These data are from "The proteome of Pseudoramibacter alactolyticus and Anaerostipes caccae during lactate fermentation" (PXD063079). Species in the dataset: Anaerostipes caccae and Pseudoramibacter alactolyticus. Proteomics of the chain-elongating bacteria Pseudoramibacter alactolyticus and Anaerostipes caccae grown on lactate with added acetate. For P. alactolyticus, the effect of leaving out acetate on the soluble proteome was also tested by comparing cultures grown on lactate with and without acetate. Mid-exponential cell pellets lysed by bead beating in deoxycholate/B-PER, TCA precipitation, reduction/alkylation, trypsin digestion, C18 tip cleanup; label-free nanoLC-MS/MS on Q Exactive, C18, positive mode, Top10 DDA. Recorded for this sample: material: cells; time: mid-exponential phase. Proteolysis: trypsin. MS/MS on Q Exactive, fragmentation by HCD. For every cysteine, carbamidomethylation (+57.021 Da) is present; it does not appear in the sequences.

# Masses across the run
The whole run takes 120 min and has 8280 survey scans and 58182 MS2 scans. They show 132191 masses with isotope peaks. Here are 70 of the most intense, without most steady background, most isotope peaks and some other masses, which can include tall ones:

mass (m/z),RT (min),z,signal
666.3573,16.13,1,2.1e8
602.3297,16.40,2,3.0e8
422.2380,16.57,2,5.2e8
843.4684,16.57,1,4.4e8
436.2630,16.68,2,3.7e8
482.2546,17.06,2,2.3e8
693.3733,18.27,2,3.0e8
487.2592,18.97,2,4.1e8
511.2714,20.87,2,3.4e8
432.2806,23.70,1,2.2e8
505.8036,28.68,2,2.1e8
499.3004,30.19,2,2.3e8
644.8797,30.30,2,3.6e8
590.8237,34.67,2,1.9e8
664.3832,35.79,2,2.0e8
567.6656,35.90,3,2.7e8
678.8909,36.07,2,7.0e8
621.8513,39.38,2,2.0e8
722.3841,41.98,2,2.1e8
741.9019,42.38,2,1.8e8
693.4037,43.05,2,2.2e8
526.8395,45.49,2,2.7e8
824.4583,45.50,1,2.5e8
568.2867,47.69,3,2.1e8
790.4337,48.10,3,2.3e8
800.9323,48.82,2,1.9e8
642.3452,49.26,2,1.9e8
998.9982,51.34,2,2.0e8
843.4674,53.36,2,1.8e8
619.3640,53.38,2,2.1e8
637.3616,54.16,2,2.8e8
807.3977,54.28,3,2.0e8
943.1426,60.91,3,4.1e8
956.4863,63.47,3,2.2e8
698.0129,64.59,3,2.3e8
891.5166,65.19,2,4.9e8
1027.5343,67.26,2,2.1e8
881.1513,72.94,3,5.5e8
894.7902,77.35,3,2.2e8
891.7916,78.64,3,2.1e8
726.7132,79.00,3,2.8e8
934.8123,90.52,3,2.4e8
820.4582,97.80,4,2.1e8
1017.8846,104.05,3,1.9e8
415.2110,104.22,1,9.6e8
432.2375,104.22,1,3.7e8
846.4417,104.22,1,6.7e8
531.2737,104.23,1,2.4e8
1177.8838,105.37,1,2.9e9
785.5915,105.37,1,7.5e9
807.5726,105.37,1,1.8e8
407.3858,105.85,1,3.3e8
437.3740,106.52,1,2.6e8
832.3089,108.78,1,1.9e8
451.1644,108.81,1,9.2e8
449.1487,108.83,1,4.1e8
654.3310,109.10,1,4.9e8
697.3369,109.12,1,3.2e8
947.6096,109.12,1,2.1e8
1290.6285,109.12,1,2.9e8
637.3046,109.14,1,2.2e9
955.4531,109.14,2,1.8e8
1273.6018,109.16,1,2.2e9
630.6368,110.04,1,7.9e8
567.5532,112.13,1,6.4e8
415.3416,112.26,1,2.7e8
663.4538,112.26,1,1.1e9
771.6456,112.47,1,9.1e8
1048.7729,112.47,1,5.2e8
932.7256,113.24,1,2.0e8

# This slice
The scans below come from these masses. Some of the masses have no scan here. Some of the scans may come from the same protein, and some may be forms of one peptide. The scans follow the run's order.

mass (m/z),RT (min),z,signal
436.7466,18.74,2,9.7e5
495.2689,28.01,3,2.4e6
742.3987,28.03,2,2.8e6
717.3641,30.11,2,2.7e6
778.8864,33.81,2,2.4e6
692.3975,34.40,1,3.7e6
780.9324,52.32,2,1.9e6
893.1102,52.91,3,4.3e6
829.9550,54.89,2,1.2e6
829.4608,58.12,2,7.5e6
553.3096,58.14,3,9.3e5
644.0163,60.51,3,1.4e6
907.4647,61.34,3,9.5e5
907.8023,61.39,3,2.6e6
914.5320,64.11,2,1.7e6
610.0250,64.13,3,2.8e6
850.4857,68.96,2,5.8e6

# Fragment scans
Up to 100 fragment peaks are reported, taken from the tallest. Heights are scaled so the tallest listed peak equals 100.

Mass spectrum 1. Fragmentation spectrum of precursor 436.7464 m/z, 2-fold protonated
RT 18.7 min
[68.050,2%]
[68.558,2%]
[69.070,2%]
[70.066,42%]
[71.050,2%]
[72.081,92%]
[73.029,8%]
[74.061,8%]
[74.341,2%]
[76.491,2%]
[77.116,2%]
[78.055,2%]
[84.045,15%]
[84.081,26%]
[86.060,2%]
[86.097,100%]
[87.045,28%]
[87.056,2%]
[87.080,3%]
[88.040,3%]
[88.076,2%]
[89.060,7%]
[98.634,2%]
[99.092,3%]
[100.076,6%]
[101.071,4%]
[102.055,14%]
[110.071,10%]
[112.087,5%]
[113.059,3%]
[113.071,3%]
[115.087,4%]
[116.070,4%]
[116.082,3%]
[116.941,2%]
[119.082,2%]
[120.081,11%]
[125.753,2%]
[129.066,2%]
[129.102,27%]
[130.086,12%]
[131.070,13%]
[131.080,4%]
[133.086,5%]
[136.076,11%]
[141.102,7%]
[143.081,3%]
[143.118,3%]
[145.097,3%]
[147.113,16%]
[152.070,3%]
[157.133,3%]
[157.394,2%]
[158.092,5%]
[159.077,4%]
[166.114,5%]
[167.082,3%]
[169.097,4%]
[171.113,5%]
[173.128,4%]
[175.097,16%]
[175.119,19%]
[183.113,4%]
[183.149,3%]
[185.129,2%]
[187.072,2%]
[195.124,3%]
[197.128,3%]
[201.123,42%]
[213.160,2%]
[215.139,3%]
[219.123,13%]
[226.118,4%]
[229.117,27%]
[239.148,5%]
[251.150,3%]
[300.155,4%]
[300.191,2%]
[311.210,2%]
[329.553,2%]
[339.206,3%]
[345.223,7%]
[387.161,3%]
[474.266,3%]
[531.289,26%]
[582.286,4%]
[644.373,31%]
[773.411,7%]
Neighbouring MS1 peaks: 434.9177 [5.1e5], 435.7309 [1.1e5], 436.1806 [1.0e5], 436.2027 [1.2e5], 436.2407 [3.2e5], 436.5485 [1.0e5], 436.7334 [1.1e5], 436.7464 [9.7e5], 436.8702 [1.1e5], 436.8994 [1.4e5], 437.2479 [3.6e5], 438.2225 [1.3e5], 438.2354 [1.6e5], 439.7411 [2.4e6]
Peptide: VEIGEVAR [90%]
Source protein: Polyribonucleotide nucleotidyltransferase (pnp, E6MFH3)
Matched peaks:
imm V	72.081
imm E-H2O	84.045
imm L/I	86.097
imm E	102.055
imm R-NH3	112.087
int(IG-CO)	143.118
y1-NH3	158.092
int(GE-CO)	159.077
int(IG)	171.113
y1	175.119
int(GE)	187.072
a2	201.123
b2	229.117
int(EIG)	300.155
y3	345.223
y4	474.266
y5	531.289
y6	644.373
y7	773.411

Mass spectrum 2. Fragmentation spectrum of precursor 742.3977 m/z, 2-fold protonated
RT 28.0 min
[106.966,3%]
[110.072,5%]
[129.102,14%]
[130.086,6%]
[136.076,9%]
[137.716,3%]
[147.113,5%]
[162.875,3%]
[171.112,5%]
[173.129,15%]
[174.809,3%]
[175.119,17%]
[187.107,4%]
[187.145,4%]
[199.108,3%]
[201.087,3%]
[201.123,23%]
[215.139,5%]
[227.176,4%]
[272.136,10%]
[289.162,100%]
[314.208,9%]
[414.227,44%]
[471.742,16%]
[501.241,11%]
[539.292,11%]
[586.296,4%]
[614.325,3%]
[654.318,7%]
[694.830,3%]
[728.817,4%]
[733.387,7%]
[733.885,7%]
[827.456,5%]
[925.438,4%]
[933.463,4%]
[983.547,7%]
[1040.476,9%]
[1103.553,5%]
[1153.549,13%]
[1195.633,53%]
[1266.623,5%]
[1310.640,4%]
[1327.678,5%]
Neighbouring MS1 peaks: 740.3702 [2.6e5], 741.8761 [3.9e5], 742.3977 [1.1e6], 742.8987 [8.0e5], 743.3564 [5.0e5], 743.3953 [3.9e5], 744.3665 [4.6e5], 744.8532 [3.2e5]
Peptide: SLILDDGIRPDNR [99%]
Source protein: Polyribonucleotide nucleotidyltransferase (pnp, E6MFH3)
Matched peaks:
int(GI)	171.112
a2	173.129
y1	175.119
b2	201.123
int(LI)	227.176
y2-NH3	272.136
y2	289.162
b3	314.208
y7++	414.227
y8++	471.742
y4	501.241
p-H2O++	733.387
p-NH3++	733.885
b8	827.456
b9	983.547
y9-NH3	1040.476
y10-NH3	1153.549
b11	1195.633

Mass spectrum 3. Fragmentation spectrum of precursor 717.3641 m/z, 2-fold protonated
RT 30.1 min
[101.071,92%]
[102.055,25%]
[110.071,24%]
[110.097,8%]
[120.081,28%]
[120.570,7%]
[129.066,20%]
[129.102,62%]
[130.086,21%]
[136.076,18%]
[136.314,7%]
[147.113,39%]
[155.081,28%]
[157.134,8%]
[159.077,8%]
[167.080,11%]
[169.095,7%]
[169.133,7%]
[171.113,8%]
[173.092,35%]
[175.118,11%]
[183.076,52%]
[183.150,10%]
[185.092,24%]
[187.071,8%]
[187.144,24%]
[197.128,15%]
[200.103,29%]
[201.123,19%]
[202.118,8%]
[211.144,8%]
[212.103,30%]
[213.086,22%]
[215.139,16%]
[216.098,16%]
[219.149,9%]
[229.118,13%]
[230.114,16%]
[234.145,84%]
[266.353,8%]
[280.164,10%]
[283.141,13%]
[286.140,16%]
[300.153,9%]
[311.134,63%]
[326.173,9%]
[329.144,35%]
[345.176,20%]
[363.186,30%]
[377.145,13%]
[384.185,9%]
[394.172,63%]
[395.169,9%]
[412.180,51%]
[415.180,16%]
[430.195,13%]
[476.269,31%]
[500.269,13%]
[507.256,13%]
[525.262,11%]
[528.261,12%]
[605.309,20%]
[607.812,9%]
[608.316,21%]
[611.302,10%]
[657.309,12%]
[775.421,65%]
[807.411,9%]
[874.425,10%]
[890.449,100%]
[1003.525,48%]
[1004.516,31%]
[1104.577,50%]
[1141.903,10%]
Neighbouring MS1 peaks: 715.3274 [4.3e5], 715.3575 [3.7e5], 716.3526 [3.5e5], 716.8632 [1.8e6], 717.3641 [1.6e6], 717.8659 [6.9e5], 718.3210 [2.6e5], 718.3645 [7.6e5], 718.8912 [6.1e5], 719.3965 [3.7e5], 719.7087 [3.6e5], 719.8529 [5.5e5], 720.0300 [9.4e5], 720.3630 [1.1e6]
Peptide: EAQTLDGLELESK at M+1 [99%]
Source protein: Polyribonucleotide nucleotidyltransferase (pnp, E6MFH3)
Matched peaks:
imm Q	101.071
a1	102.055
y1-H2O	129.102
y1-NH3	130.086
y1	147.113
int(GL)	171.113
a2	173.092
b2-H2O	183.076
int(TL-CO)	187.144
int(TL-H2O)	197.128
int(AQ)	200.103
int(LD-CO)	201.123
int(QT-CO)	202.118
int(QT-H2O)	212.103
int(TL)	215.139
int(LD)	229.118
int(QT)	230.114
y2	234.145
int(LDG)	286.140
int(GLE)	300.153
b3-H2O	311.134
b3	329.144
y3-H2O	345.176
y3	363.186
b4-H2O	412.180
int(DGLE)	415.180
b4	430.195
y4	476.269
b5-H2O	525.262
y5	605.309
y11-H2O++	607.812
y11-NH3++	608.316
y7	775.421
y8	890.449
y9	1003.525
y10	1104.577

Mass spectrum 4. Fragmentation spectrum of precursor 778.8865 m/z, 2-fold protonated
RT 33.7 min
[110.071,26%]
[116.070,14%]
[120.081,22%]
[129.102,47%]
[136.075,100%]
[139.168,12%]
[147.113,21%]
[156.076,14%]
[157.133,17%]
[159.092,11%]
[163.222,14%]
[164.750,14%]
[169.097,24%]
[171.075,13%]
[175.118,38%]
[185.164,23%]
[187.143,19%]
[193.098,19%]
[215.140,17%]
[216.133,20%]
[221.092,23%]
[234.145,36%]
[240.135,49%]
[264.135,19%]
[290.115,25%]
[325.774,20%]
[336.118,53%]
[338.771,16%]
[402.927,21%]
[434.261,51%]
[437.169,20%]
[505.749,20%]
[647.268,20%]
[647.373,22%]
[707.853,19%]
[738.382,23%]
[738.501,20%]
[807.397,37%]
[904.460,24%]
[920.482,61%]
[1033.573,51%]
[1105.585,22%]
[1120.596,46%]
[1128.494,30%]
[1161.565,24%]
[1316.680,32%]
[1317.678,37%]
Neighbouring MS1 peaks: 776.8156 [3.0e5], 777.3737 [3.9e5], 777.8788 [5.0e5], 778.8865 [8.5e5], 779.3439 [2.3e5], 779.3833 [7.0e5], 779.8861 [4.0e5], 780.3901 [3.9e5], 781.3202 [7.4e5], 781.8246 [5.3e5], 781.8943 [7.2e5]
Peptide: YGDTSLLCNVTVSK [99%]
Source protein: Polyribonucleotide nucleotidyltransferase (pnp, E6MFH3)
Matched peaks:
y1-H2O	129.102
imm Y	136.075
y1	147.113
a2	193.098
y2-H2O	216.133
b2	221.092
y2	234.145
b3	336.118
y4	434.261
b4	437.169
y6	647.373
y7	807.397
y8	920.482
y9	1033.573
y10	1120.596

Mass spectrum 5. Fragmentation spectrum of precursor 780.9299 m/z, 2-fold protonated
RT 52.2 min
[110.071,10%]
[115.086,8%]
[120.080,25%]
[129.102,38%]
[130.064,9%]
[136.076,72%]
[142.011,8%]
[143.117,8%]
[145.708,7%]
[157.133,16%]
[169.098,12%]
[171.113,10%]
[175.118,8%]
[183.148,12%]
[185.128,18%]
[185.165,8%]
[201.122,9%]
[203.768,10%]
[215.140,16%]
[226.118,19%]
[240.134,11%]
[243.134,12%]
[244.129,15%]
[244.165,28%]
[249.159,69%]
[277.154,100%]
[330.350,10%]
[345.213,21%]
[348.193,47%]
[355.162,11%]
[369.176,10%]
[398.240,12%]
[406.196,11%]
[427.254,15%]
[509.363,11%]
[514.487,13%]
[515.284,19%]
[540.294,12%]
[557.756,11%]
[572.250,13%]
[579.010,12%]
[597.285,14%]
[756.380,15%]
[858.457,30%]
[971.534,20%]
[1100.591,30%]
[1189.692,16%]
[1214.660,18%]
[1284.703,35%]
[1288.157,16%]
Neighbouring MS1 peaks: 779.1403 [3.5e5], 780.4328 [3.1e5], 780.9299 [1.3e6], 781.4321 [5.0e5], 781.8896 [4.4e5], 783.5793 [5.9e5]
Peptide: YLAIELEEALATPK [99%]
Source protein: ATP-dependent 6-phosphofructokinase (pfkA, E6MFV4)
Matched peaks:
y1-H2O	129.102
imm Y	136.076
int(LA-CO)	157.133
int(LA)	185.128
int(IE-CO)	215.140
int(IE)	243.134
y2	244.165
a2	249.159
b2	277.154
y3	345.213
b3	348.193
y4-H2O	398.240
int(LAIE)	427.254
y8	858.457
y9	971.534
y10	1100.591
y12	1284.703

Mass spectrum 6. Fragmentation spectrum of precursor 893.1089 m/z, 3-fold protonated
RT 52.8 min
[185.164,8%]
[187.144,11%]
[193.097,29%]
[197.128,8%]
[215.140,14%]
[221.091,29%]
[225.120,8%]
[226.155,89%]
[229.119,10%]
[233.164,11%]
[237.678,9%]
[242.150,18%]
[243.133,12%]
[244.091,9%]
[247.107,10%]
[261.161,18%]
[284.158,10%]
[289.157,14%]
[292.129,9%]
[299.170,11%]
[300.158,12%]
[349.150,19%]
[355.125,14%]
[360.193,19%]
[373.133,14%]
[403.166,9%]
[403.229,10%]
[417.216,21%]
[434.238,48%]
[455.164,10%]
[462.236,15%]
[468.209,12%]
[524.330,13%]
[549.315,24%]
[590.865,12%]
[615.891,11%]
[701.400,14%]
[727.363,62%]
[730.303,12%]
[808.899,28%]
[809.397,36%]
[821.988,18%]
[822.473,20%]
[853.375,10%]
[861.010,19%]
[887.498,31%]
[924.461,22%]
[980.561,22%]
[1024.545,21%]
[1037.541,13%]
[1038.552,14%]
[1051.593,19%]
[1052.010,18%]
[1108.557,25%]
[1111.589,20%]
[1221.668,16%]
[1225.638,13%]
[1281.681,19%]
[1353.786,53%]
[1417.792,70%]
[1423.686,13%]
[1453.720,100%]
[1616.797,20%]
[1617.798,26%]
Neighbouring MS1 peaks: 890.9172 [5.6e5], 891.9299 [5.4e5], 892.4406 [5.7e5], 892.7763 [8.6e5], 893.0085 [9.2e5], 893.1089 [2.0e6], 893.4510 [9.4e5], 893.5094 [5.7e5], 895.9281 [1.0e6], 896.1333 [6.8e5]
Peptide: GYAGLLEQDIYPMNSHSVANIIDR at M+1 [95%]
Source protein: ATP-dependent 6-phosphofructokinase (pfkA, E6MFV4)
Matched peaks:
a2	193.097
b2	221.091
int(AGL)	242.150
b3	292.129
int(ANI)	299.170
b4	349.150
int(EQD-H2O)	355.125
int(EQD)	373.133
y3	403.229
a5	434.238
b5	462.236
y6	701.400
y13++	727.363
y14++	808.899
y14++ 13C	809.397
y8	887.498
y9	1024.545
y10	1111.589
y11	1225.638
y13	1453.720
y14	1616.797
y14 13C	1617.798

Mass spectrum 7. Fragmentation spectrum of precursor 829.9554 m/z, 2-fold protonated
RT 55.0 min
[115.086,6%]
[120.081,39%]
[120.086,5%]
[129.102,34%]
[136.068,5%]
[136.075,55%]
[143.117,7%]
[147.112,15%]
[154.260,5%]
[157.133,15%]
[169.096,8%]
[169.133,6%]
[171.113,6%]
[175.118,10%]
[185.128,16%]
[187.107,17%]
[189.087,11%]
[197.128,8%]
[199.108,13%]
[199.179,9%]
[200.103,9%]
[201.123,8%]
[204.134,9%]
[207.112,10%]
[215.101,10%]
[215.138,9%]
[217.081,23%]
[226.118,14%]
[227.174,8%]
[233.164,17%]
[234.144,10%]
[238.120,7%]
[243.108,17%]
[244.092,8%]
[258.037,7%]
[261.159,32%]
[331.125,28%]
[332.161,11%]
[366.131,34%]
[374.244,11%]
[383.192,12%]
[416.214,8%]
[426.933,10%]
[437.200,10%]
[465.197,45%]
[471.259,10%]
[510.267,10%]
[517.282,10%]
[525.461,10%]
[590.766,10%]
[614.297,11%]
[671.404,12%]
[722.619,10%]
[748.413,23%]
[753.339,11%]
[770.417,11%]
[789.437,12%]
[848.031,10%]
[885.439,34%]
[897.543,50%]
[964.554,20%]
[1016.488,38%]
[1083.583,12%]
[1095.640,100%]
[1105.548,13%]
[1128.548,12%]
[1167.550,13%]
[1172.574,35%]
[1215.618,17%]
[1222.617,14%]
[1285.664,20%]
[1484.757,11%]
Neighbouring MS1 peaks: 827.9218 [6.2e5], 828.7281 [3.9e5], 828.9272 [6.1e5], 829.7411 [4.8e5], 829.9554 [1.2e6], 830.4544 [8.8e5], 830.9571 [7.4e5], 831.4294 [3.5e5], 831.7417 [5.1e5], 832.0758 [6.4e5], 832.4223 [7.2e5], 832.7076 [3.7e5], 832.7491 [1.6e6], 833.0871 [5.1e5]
Peptide: LFILGVMN(+0.98)DAIAQPR [98%]
Source protein: Polyribonucleotide nucleotidyltransferase (pnp, E6MFH3)
Matched peaks:
imm F	120.081
y1	175.118
a2	233.164
b2	261.159
b3	374.244
y4	471.259
y7	770.417
y8	885.439
y9	1016.488
y11	1172.574
y12	1285.664
b14	1484.757

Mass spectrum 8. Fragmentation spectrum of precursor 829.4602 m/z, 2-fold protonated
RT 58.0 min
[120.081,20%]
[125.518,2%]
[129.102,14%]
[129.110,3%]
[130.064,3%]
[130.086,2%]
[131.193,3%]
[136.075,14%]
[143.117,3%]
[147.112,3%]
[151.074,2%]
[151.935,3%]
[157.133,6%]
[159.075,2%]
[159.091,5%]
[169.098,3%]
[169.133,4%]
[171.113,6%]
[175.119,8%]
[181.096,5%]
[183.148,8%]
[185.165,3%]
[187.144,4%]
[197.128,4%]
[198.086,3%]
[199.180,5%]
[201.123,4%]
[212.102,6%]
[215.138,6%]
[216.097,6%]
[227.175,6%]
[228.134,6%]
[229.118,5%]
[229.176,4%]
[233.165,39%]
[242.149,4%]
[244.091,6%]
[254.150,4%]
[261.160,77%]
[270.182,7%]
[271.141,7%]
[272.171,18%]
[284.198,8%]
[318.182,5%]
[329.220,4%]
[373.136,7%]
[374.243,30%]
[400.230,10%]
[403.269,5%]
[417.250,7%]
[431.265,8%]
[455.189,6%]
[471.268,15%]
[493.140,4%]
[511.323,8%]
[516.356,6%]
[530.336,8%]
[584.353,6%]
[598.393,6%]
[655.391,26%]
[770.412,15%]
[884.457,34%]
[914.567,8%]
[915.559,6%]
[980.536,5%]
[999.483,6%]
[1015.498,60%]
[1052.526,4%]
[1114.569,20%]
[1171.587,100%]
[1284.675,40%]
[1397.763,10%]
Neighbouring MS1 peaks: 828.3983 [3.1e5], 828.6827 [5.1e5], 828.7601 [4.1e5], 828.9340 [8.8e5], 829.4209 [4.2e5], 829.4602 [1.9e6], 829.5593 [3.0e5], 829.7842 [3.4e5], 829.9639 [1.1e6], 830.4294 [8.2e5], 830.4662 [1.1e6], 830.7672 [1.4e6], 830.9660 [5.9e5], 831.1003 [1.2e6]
Relative to scan 7, this peptide measures about 0.99 Da lighter. Shared peaks include scan 7's b2, b3, y1, y4 and y7. Moved by the same mass: that scan's y8 to 884.457, y9 to 1015.498, y11 to 1171.587, y12 to 1284.675.
Peptide: LFILGVMNDAIAQPR [99%]
Source protein: Polyribonucleotide nucleotidyltransferase (pnp, E6MFH3)
Matched peaks:
imm F	120.081
int(LG-CO)	143.117
int(LG)	171.113
y1	175.119
int(IL-CO)	199.180
int(IL)	227.175
a2	233.165
b2	261.160
int(LGV)	270.182
y2	272.171
int(ILG)	284.198
b3	374.243
y3	400.230
int(FILG)	431.265
y4	471.268
y5	584.353
y6	655.391
y7	770.412
y8	884.457
y9	1015.498
y10	1114.569
y11	1171.587
y12	1284.675
y13	1397.763

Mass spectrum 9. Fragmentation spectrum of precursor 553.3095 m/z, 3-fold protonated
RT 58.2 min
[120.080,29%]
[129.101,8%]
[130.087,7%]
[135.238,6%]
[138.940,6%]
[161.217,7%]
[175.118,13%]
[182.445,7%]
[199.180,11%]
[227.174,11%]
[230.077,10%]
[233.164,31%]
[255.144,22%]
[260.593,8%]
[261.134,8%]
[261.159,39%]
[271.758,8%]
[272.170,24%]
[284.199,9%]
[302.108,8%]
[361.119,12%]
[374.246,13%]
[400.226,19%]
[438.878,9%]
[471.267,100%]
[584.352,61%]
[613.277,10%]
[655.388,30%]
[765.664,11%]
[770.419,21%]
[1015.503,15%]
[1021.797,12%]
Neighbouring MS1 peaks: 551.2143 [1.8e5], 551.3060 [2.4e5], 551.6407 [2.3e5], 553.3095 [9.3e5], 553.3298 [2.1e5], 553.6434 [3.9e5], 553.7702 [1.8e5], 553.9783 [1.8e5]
Same neutral mass as scan 8, at another charge and at about the same time. Recurring here: scan 8's y1, y2, y3, y4, y5, y6, y7 and y9.
Peptide: LFILGVMNDAIAQPR [99%]
Source protein: Polyribonucleotide nucleotidyltransferase (pnp, E6MFH3)
Matched peaks:
imm F	120.080
y1	175.118
int(IL-CO)	199.180
int(IL)	227.174
int(ND)	230.077
a2	233.164
y2-NH3	255.144
b2	261.159
y2	272.170
int(ILG)	284.199
int(MND)	361.119
b3	374.246
y3	400.226
y4	471.267
y5	584.352
y6	655.388
y7	770.419
y9	1015.503

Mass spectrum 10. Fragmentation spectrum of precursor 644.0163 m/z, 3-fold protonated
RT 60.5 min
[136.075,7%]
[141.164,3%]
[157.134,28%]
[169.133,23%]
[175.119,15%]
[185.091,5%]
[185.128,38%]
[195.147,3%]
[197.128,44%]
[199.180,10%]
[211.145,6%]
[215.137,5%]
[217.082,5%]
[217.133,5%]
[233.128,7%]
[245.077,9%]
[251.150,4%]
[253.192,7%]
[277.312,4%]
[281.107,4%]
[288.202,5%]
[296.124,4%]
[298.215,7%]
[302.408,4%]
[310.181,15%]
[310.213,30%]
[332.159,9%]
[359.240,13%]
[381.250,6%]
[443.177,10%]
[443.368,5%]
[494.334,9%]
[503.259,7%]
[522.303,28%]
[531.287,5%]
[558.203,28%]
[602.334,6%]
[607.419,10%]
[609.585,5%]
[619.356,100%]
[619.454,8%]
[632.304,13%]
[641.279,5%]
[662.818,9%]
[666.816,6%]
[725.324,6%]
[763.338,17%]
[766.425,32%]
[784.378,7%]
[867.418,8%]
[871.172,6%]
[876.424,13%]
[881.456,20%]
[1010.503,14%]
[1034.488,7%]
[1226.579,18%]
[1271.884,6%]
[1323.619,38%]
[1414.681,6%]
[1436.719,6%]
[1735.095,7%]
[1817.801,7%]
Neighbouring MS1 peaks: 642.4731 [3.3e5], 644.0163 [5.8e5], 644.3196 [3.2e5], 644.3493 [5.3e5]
Peptide: ALLPVLPSEEDFPYAIR [99%]
Source protein: Polyribonucleotide nucleotidyltransferase (pnp, E6MFH3)
Matched peaks:
imm Y	136.075
a2	157.134
int(PV-CO)	169.133
y1	175.119
int(PS)	185.091
b2	185.128
int(PV)	197.128
int(LP)	211.145
int(SE)	217.082
int(ED)	245.077
y2	288.202
b3	298.215
y5++	310.181
int(LPV)	310.213
int(PYA)	332.159
y3	359.240
int(PSEE)	443.177
b5	494.334
y4	522.303
int(PSEED)	558.203
y5-NH3	602.334
b6	607.419
y5	619.356
y6	766.425
y7	881.456
y8	1010.503
y10	1226.579
y11	1323.619
y12	1436.719

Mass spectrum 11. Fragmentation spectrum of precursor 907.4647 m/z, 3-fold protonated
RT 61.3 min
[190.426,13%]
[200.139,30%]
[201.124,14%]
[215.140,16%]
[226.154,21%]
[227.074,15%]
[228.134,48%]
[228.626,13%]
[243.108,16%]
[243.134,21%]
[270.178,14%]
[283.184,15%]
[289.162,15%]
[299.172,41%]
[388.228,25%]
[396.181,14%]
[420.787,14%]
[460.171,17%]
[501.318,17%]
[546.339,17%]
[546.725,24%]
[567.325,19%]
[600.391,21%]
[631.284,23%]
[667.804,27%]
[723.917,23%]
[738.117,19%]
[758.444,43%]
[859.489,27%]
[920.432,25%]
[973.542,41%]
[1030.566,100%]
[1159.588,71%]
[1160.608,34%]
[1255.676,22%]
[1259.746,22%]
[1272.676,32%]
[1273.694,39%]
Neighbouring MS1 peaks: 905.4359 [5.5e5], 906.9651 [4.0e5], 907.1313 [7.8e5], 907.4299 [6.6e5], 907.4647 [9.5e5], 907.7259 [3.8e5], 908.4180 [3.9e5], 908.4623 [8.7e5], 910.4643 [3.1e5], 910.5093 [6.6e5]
Peptide: NLASNMGYQAVNAILEGNTGTVIVNR at M+1 [80%]; NLASNMGYQAVN(+0.98)AILEGNTGTVIVNR [10%]
Deamidation and a 13C precursor both add about 1 Da.
Source protein: ATP-dependent 6-phosphofructokinase (pfkA, E6MFV4)
Matched peaks, assuming the first:
a2	200.139
int(TV)	201.124
int(LE-CO)	215.140
b2	228.134
int(LE)	243.134
y2	289.162
b3	299.172
y3	388.228
y4	501.318
y5	600.391
b6	631.284
y7	758.444
y8	859.489
y9	973.542
y10	1030.566
y11	1159.588
y12-NH3	1255.676
y12	1272.676

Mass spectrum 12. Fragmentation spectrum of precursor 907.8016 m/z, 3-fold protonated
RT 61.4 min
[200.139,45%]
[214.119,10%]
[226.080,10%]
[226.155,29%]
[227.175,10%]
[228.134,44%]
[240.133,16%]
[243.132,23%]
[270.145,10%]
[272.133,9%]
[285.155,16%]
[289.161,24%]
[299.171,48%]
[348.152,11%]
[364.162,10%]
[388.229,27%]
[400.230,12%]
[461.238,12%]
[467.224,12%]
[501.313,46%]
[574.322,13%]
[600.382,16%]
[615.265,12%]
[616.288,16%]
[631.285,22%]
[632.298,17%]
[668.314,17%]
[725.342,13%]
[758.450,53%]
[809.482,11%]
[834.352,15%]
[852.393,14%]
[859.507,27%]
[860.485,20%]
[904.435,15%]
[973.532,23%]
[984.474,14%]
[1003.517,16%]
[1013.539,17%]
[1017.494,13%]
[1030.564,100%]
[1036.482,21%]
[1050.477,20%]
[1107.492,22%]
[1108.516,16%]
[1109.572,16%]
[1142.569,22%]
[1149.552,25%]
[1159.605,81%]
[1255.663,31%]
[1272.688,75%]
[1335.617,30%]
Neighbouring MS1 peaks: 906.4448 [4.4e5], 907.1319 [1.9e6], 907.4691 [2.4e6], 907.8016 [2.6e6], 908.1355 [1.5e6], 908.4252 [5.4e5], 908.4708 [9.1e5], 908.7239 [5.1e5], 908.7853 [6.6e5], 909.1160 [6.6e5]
Peptide: NLASNMGYQAVNAILEGNTGTVIVNR at M+2 [95%]; NLASNMGYQAVN(+0.98)AILEGNTGTVIVNR at M+1 [5%]
Deamidation and a 13C precursor both add about 1 Da.
Source protein: ATP-dependent 6-phosphofructokinase (pfkA, E6MFV4)
Matched peaks, assuming the first:
a2	200.139
int(VN)	214.119
int(IL)	227.175
b2	228.134
int(LE)	243.132
y2-NH3	272.133
int(AVN)	285.155
y2	289.161
b3	299.171
y3	388.229
y4	501.313
y5	600.382
b6	631.285
y7	758.450
y9	973.532
y10-NH3	1013.539
y10	1030.564
y11-NH3	1142.569
y11	1159.605
y12-NH3	1255.663
y12	1272.688

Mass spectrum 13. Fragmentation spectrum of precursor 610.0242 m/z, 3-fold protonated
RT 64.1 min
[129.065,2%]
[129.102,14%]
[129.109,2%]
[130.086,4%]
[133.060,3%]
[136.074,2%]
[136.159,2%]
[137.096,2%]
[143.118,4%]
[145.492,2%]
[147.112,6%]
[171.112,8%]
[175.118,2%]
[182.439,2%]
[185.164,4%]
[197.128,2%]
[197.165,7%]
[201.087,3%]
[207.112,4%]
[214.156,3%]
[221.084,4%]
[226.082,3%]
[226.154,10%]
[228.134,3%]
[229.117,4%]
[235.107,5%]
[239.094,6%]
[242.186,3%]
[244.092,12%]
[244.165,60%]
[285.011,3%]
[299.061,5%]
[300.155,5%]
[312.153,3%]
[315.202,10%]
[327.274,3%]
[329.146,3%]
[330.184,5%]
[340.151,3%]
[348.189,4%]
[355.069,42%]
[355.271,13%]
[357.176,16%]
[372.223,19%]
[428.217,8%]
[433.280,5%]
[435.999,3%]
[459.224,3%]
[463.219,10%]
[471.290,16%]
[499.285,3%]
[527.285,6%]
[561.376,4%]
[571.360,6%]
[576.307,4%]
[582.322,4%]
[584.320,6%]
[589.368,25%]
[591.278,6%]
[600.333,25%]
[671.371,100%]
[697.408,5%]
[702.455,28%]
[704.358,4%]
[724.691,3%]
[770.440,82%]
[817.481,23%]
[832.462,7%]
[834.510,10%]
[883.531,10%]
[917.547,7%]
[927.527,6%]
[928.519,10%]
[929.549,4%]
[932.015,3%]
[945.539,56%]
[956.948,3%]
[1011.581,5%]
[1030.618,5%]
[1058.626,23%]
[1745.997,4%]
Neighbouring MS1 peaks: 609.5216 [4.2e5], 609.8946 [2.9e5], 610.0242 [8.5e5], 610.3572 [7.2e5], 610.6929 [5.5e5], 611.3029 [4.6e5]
Peptide: KIISFIDQIVAEVGAPK [99%]
Source protein: Polyribonucleotide nucleotidyltransferase (pnp, E6MFH3)
Matched peaks:
int(GA)	129.065
y1-H2O	129.102
y1-NH3	130.086
int(VA-CO)	143.118
y1	147.112
int(VA)	171.112
int(AE)	201.087
int(SF-CO)	207.112
y2-H2O	226.154
int(VGA)	228.134
int(ID)	229.117
int(SF)	235.107
b2	242.186
int(DQ)	244.092
y2	244.165
int(VAE)	300.155
y3	315.202
a3	327.274
int(ISF)	348.189
b3	355.271
int(IDQ)	357.176
y4	372.223
int(SFID)	463.219
y5	471.290
a5	561.376
b5-H2O	571.360
y6-H2O	582.322
b5	589.368
y6	600.333
y7	671.371
b6	702.455
y8	770.440
b7	817.481
y9	883.531
a8	917.547
b8-H2O	927.527
b8-NH3	928.519
b8	945.539
y10	1011.581
b9	1058.626

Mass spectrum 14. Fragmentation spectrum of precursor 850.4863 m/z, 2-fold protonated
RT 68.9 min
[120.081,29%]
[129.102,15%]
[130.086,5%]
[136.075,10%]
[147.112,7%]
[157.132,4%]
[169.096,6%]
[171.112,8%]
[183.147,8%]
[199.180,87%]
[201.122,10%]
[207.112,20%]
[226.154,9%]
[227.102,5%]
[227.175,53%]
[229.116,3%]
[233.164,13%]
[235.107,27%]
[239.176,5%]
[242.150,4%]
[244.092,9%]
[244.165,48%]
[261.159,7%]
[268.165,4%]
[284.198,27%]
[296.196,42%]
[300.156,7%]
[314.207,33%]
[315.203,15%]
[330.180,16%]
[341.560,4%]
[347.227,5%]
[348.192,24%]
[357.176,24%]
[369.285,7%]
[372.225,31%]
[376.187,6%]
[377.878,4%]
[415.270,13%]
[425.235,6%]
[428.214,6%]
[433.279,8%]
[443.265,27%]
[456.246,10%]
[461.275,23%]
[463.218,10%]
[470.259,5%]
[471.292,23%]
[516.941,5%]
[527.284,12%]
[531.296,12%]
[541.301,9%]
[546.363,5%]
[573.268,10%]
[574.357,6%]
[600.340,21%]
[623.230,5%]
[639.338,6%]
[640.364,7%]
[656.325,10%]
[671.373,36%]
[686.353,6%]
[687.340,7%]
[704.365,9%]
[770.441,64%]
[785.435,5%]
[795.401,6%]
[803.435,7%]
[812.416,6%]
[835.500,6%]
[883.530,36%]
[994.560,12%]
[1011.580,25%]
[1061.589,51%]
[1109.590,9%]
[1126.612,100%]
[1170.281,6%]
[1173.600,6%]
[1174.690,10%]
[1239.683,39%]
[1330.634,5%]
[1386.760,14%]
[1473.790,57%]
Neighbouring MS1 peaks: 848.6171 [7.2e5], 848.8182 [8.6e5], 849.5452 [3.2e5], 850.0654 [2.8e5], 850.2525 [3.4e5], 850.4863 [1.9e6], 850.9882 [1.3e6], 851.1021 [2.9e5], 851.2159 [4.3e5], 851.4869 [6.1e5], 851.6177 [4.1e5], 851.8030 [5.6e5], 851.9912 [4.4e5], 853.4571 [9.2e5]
Compared with scan 13, the neutral mass is about 128.09 Da lighter. Shared peaks include scan 13's y3, y4, y5, y6, y7, y8, y9 and y10. Moved by the same mass: scan 13's b3 to 227.175 (b2 here), b5 to 461.275 (b4 here), b6 to 574.357 (b5 here).
Peptide: IISFIDQIVAEVGAPK [99%]
Source protein: Polyribonucleotide nucleotidyltransferase (pnp, E6MFH3)
Matched peaks:
imm F	120.081
y1-H2O	129.102
y1-NH3	130.086
y1	147.112
int(AP)	169.096
int(VA)	171.112
a2	199.180
int(IS)	201.122
int(SF-CO)	207.112
y2-H2O	226.154
b2	227.175
int(ID)	229.116
int(FI-CO)	233.164
int(SF)	235.107
int(QI)	242.150
int(DQ)	244.092
y2	244.165
int(FI)	261.159
int(IVA)	284.198
b3-H2O	296.196
int(VAE)	300.156
b3	314.207
y3	315.203
int(ISF-H2O)	330.180
int(ISF)	348.192
int(IDQ)	357.176
y4	372.225
int(FID)	376.187
a4	433.279
b4-H2O	443.265
int(DQIV)	456.246
b4	461.275
int(SFID)	463.218
int(IDQI)	470.259
y5	471.292
a5	546.363
b5	574.357
y6	600.340
y7	671.373
y8	770.441
y15-NH3++	785.435
y9	883.530
y10-NH3	994.560
y10	1011.580
y11-NH3	1109.590
y11	1126.612
y12	1239.683
y13	1386.760
y14	1473.790

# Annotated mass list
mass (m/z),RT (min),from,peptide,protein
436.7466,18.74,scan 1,VEIGEVAR,pnp
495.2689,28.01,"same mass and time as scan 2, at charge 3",SLILDDGIRPDNR,pnp
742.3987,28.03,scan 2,SLILDDGIRPDNR,pnp
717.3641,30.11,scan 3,EAQTLDGLELESK at M+1,pnp
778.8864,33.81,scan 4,YGDTSLLCNVTVSK,pnp
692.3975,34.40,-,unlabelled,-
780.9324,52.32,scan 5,YLAIELEEALATPK,pfkA
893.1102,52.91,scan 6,GYAGLLEQDIYPMNSHSVANIIDR at M+1,pfkA
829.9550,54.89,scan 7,LFILGVMN(+0.98)DAIAQPR,pnp
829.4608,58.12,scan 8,LFILGVMNDAIAQPR,pnp
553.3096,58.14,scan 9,LFILGVMNDAIAQPR,pnp
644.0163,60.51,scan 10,ALLPVLPSEEDFPYAIR,pnp
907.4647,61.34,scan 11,NLASNMGYQAVNAILEGNTGTVIVNR at M+1 (uncertain),pfkA
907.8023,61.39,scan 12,NLASNMGYQAVNAILEGNTGTVIVNR at M+2,pfkA
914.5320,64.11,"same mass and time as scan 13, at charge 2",KIISFIDQIVAEVGAPK,pnp
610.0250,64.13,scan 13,KIISFIDQIVAEVGAPK,pnp
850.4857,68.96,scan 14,IISFIDQIVAEVGAPK,pnp

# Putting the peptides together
- Scans 1, 2, 3, 4, 7, 8, 9, 10, 13 and 14: 8 peptides of Polyribonucleotide nucleotidyltransferase (pnp, E6MFH3). These scans cover residues 15-22, 32-45, 211-227, 303-315, 357-369, 406-422 and 527-541 of its 693 residues.
- Scans 5, 6, 11 and 12: 3 peptides of ATP-dependent 6-phosphofructokinase (pfkA, E6MFV4). These scans cover residues 40-63, 262-287 and 291-304 of its 319 residues.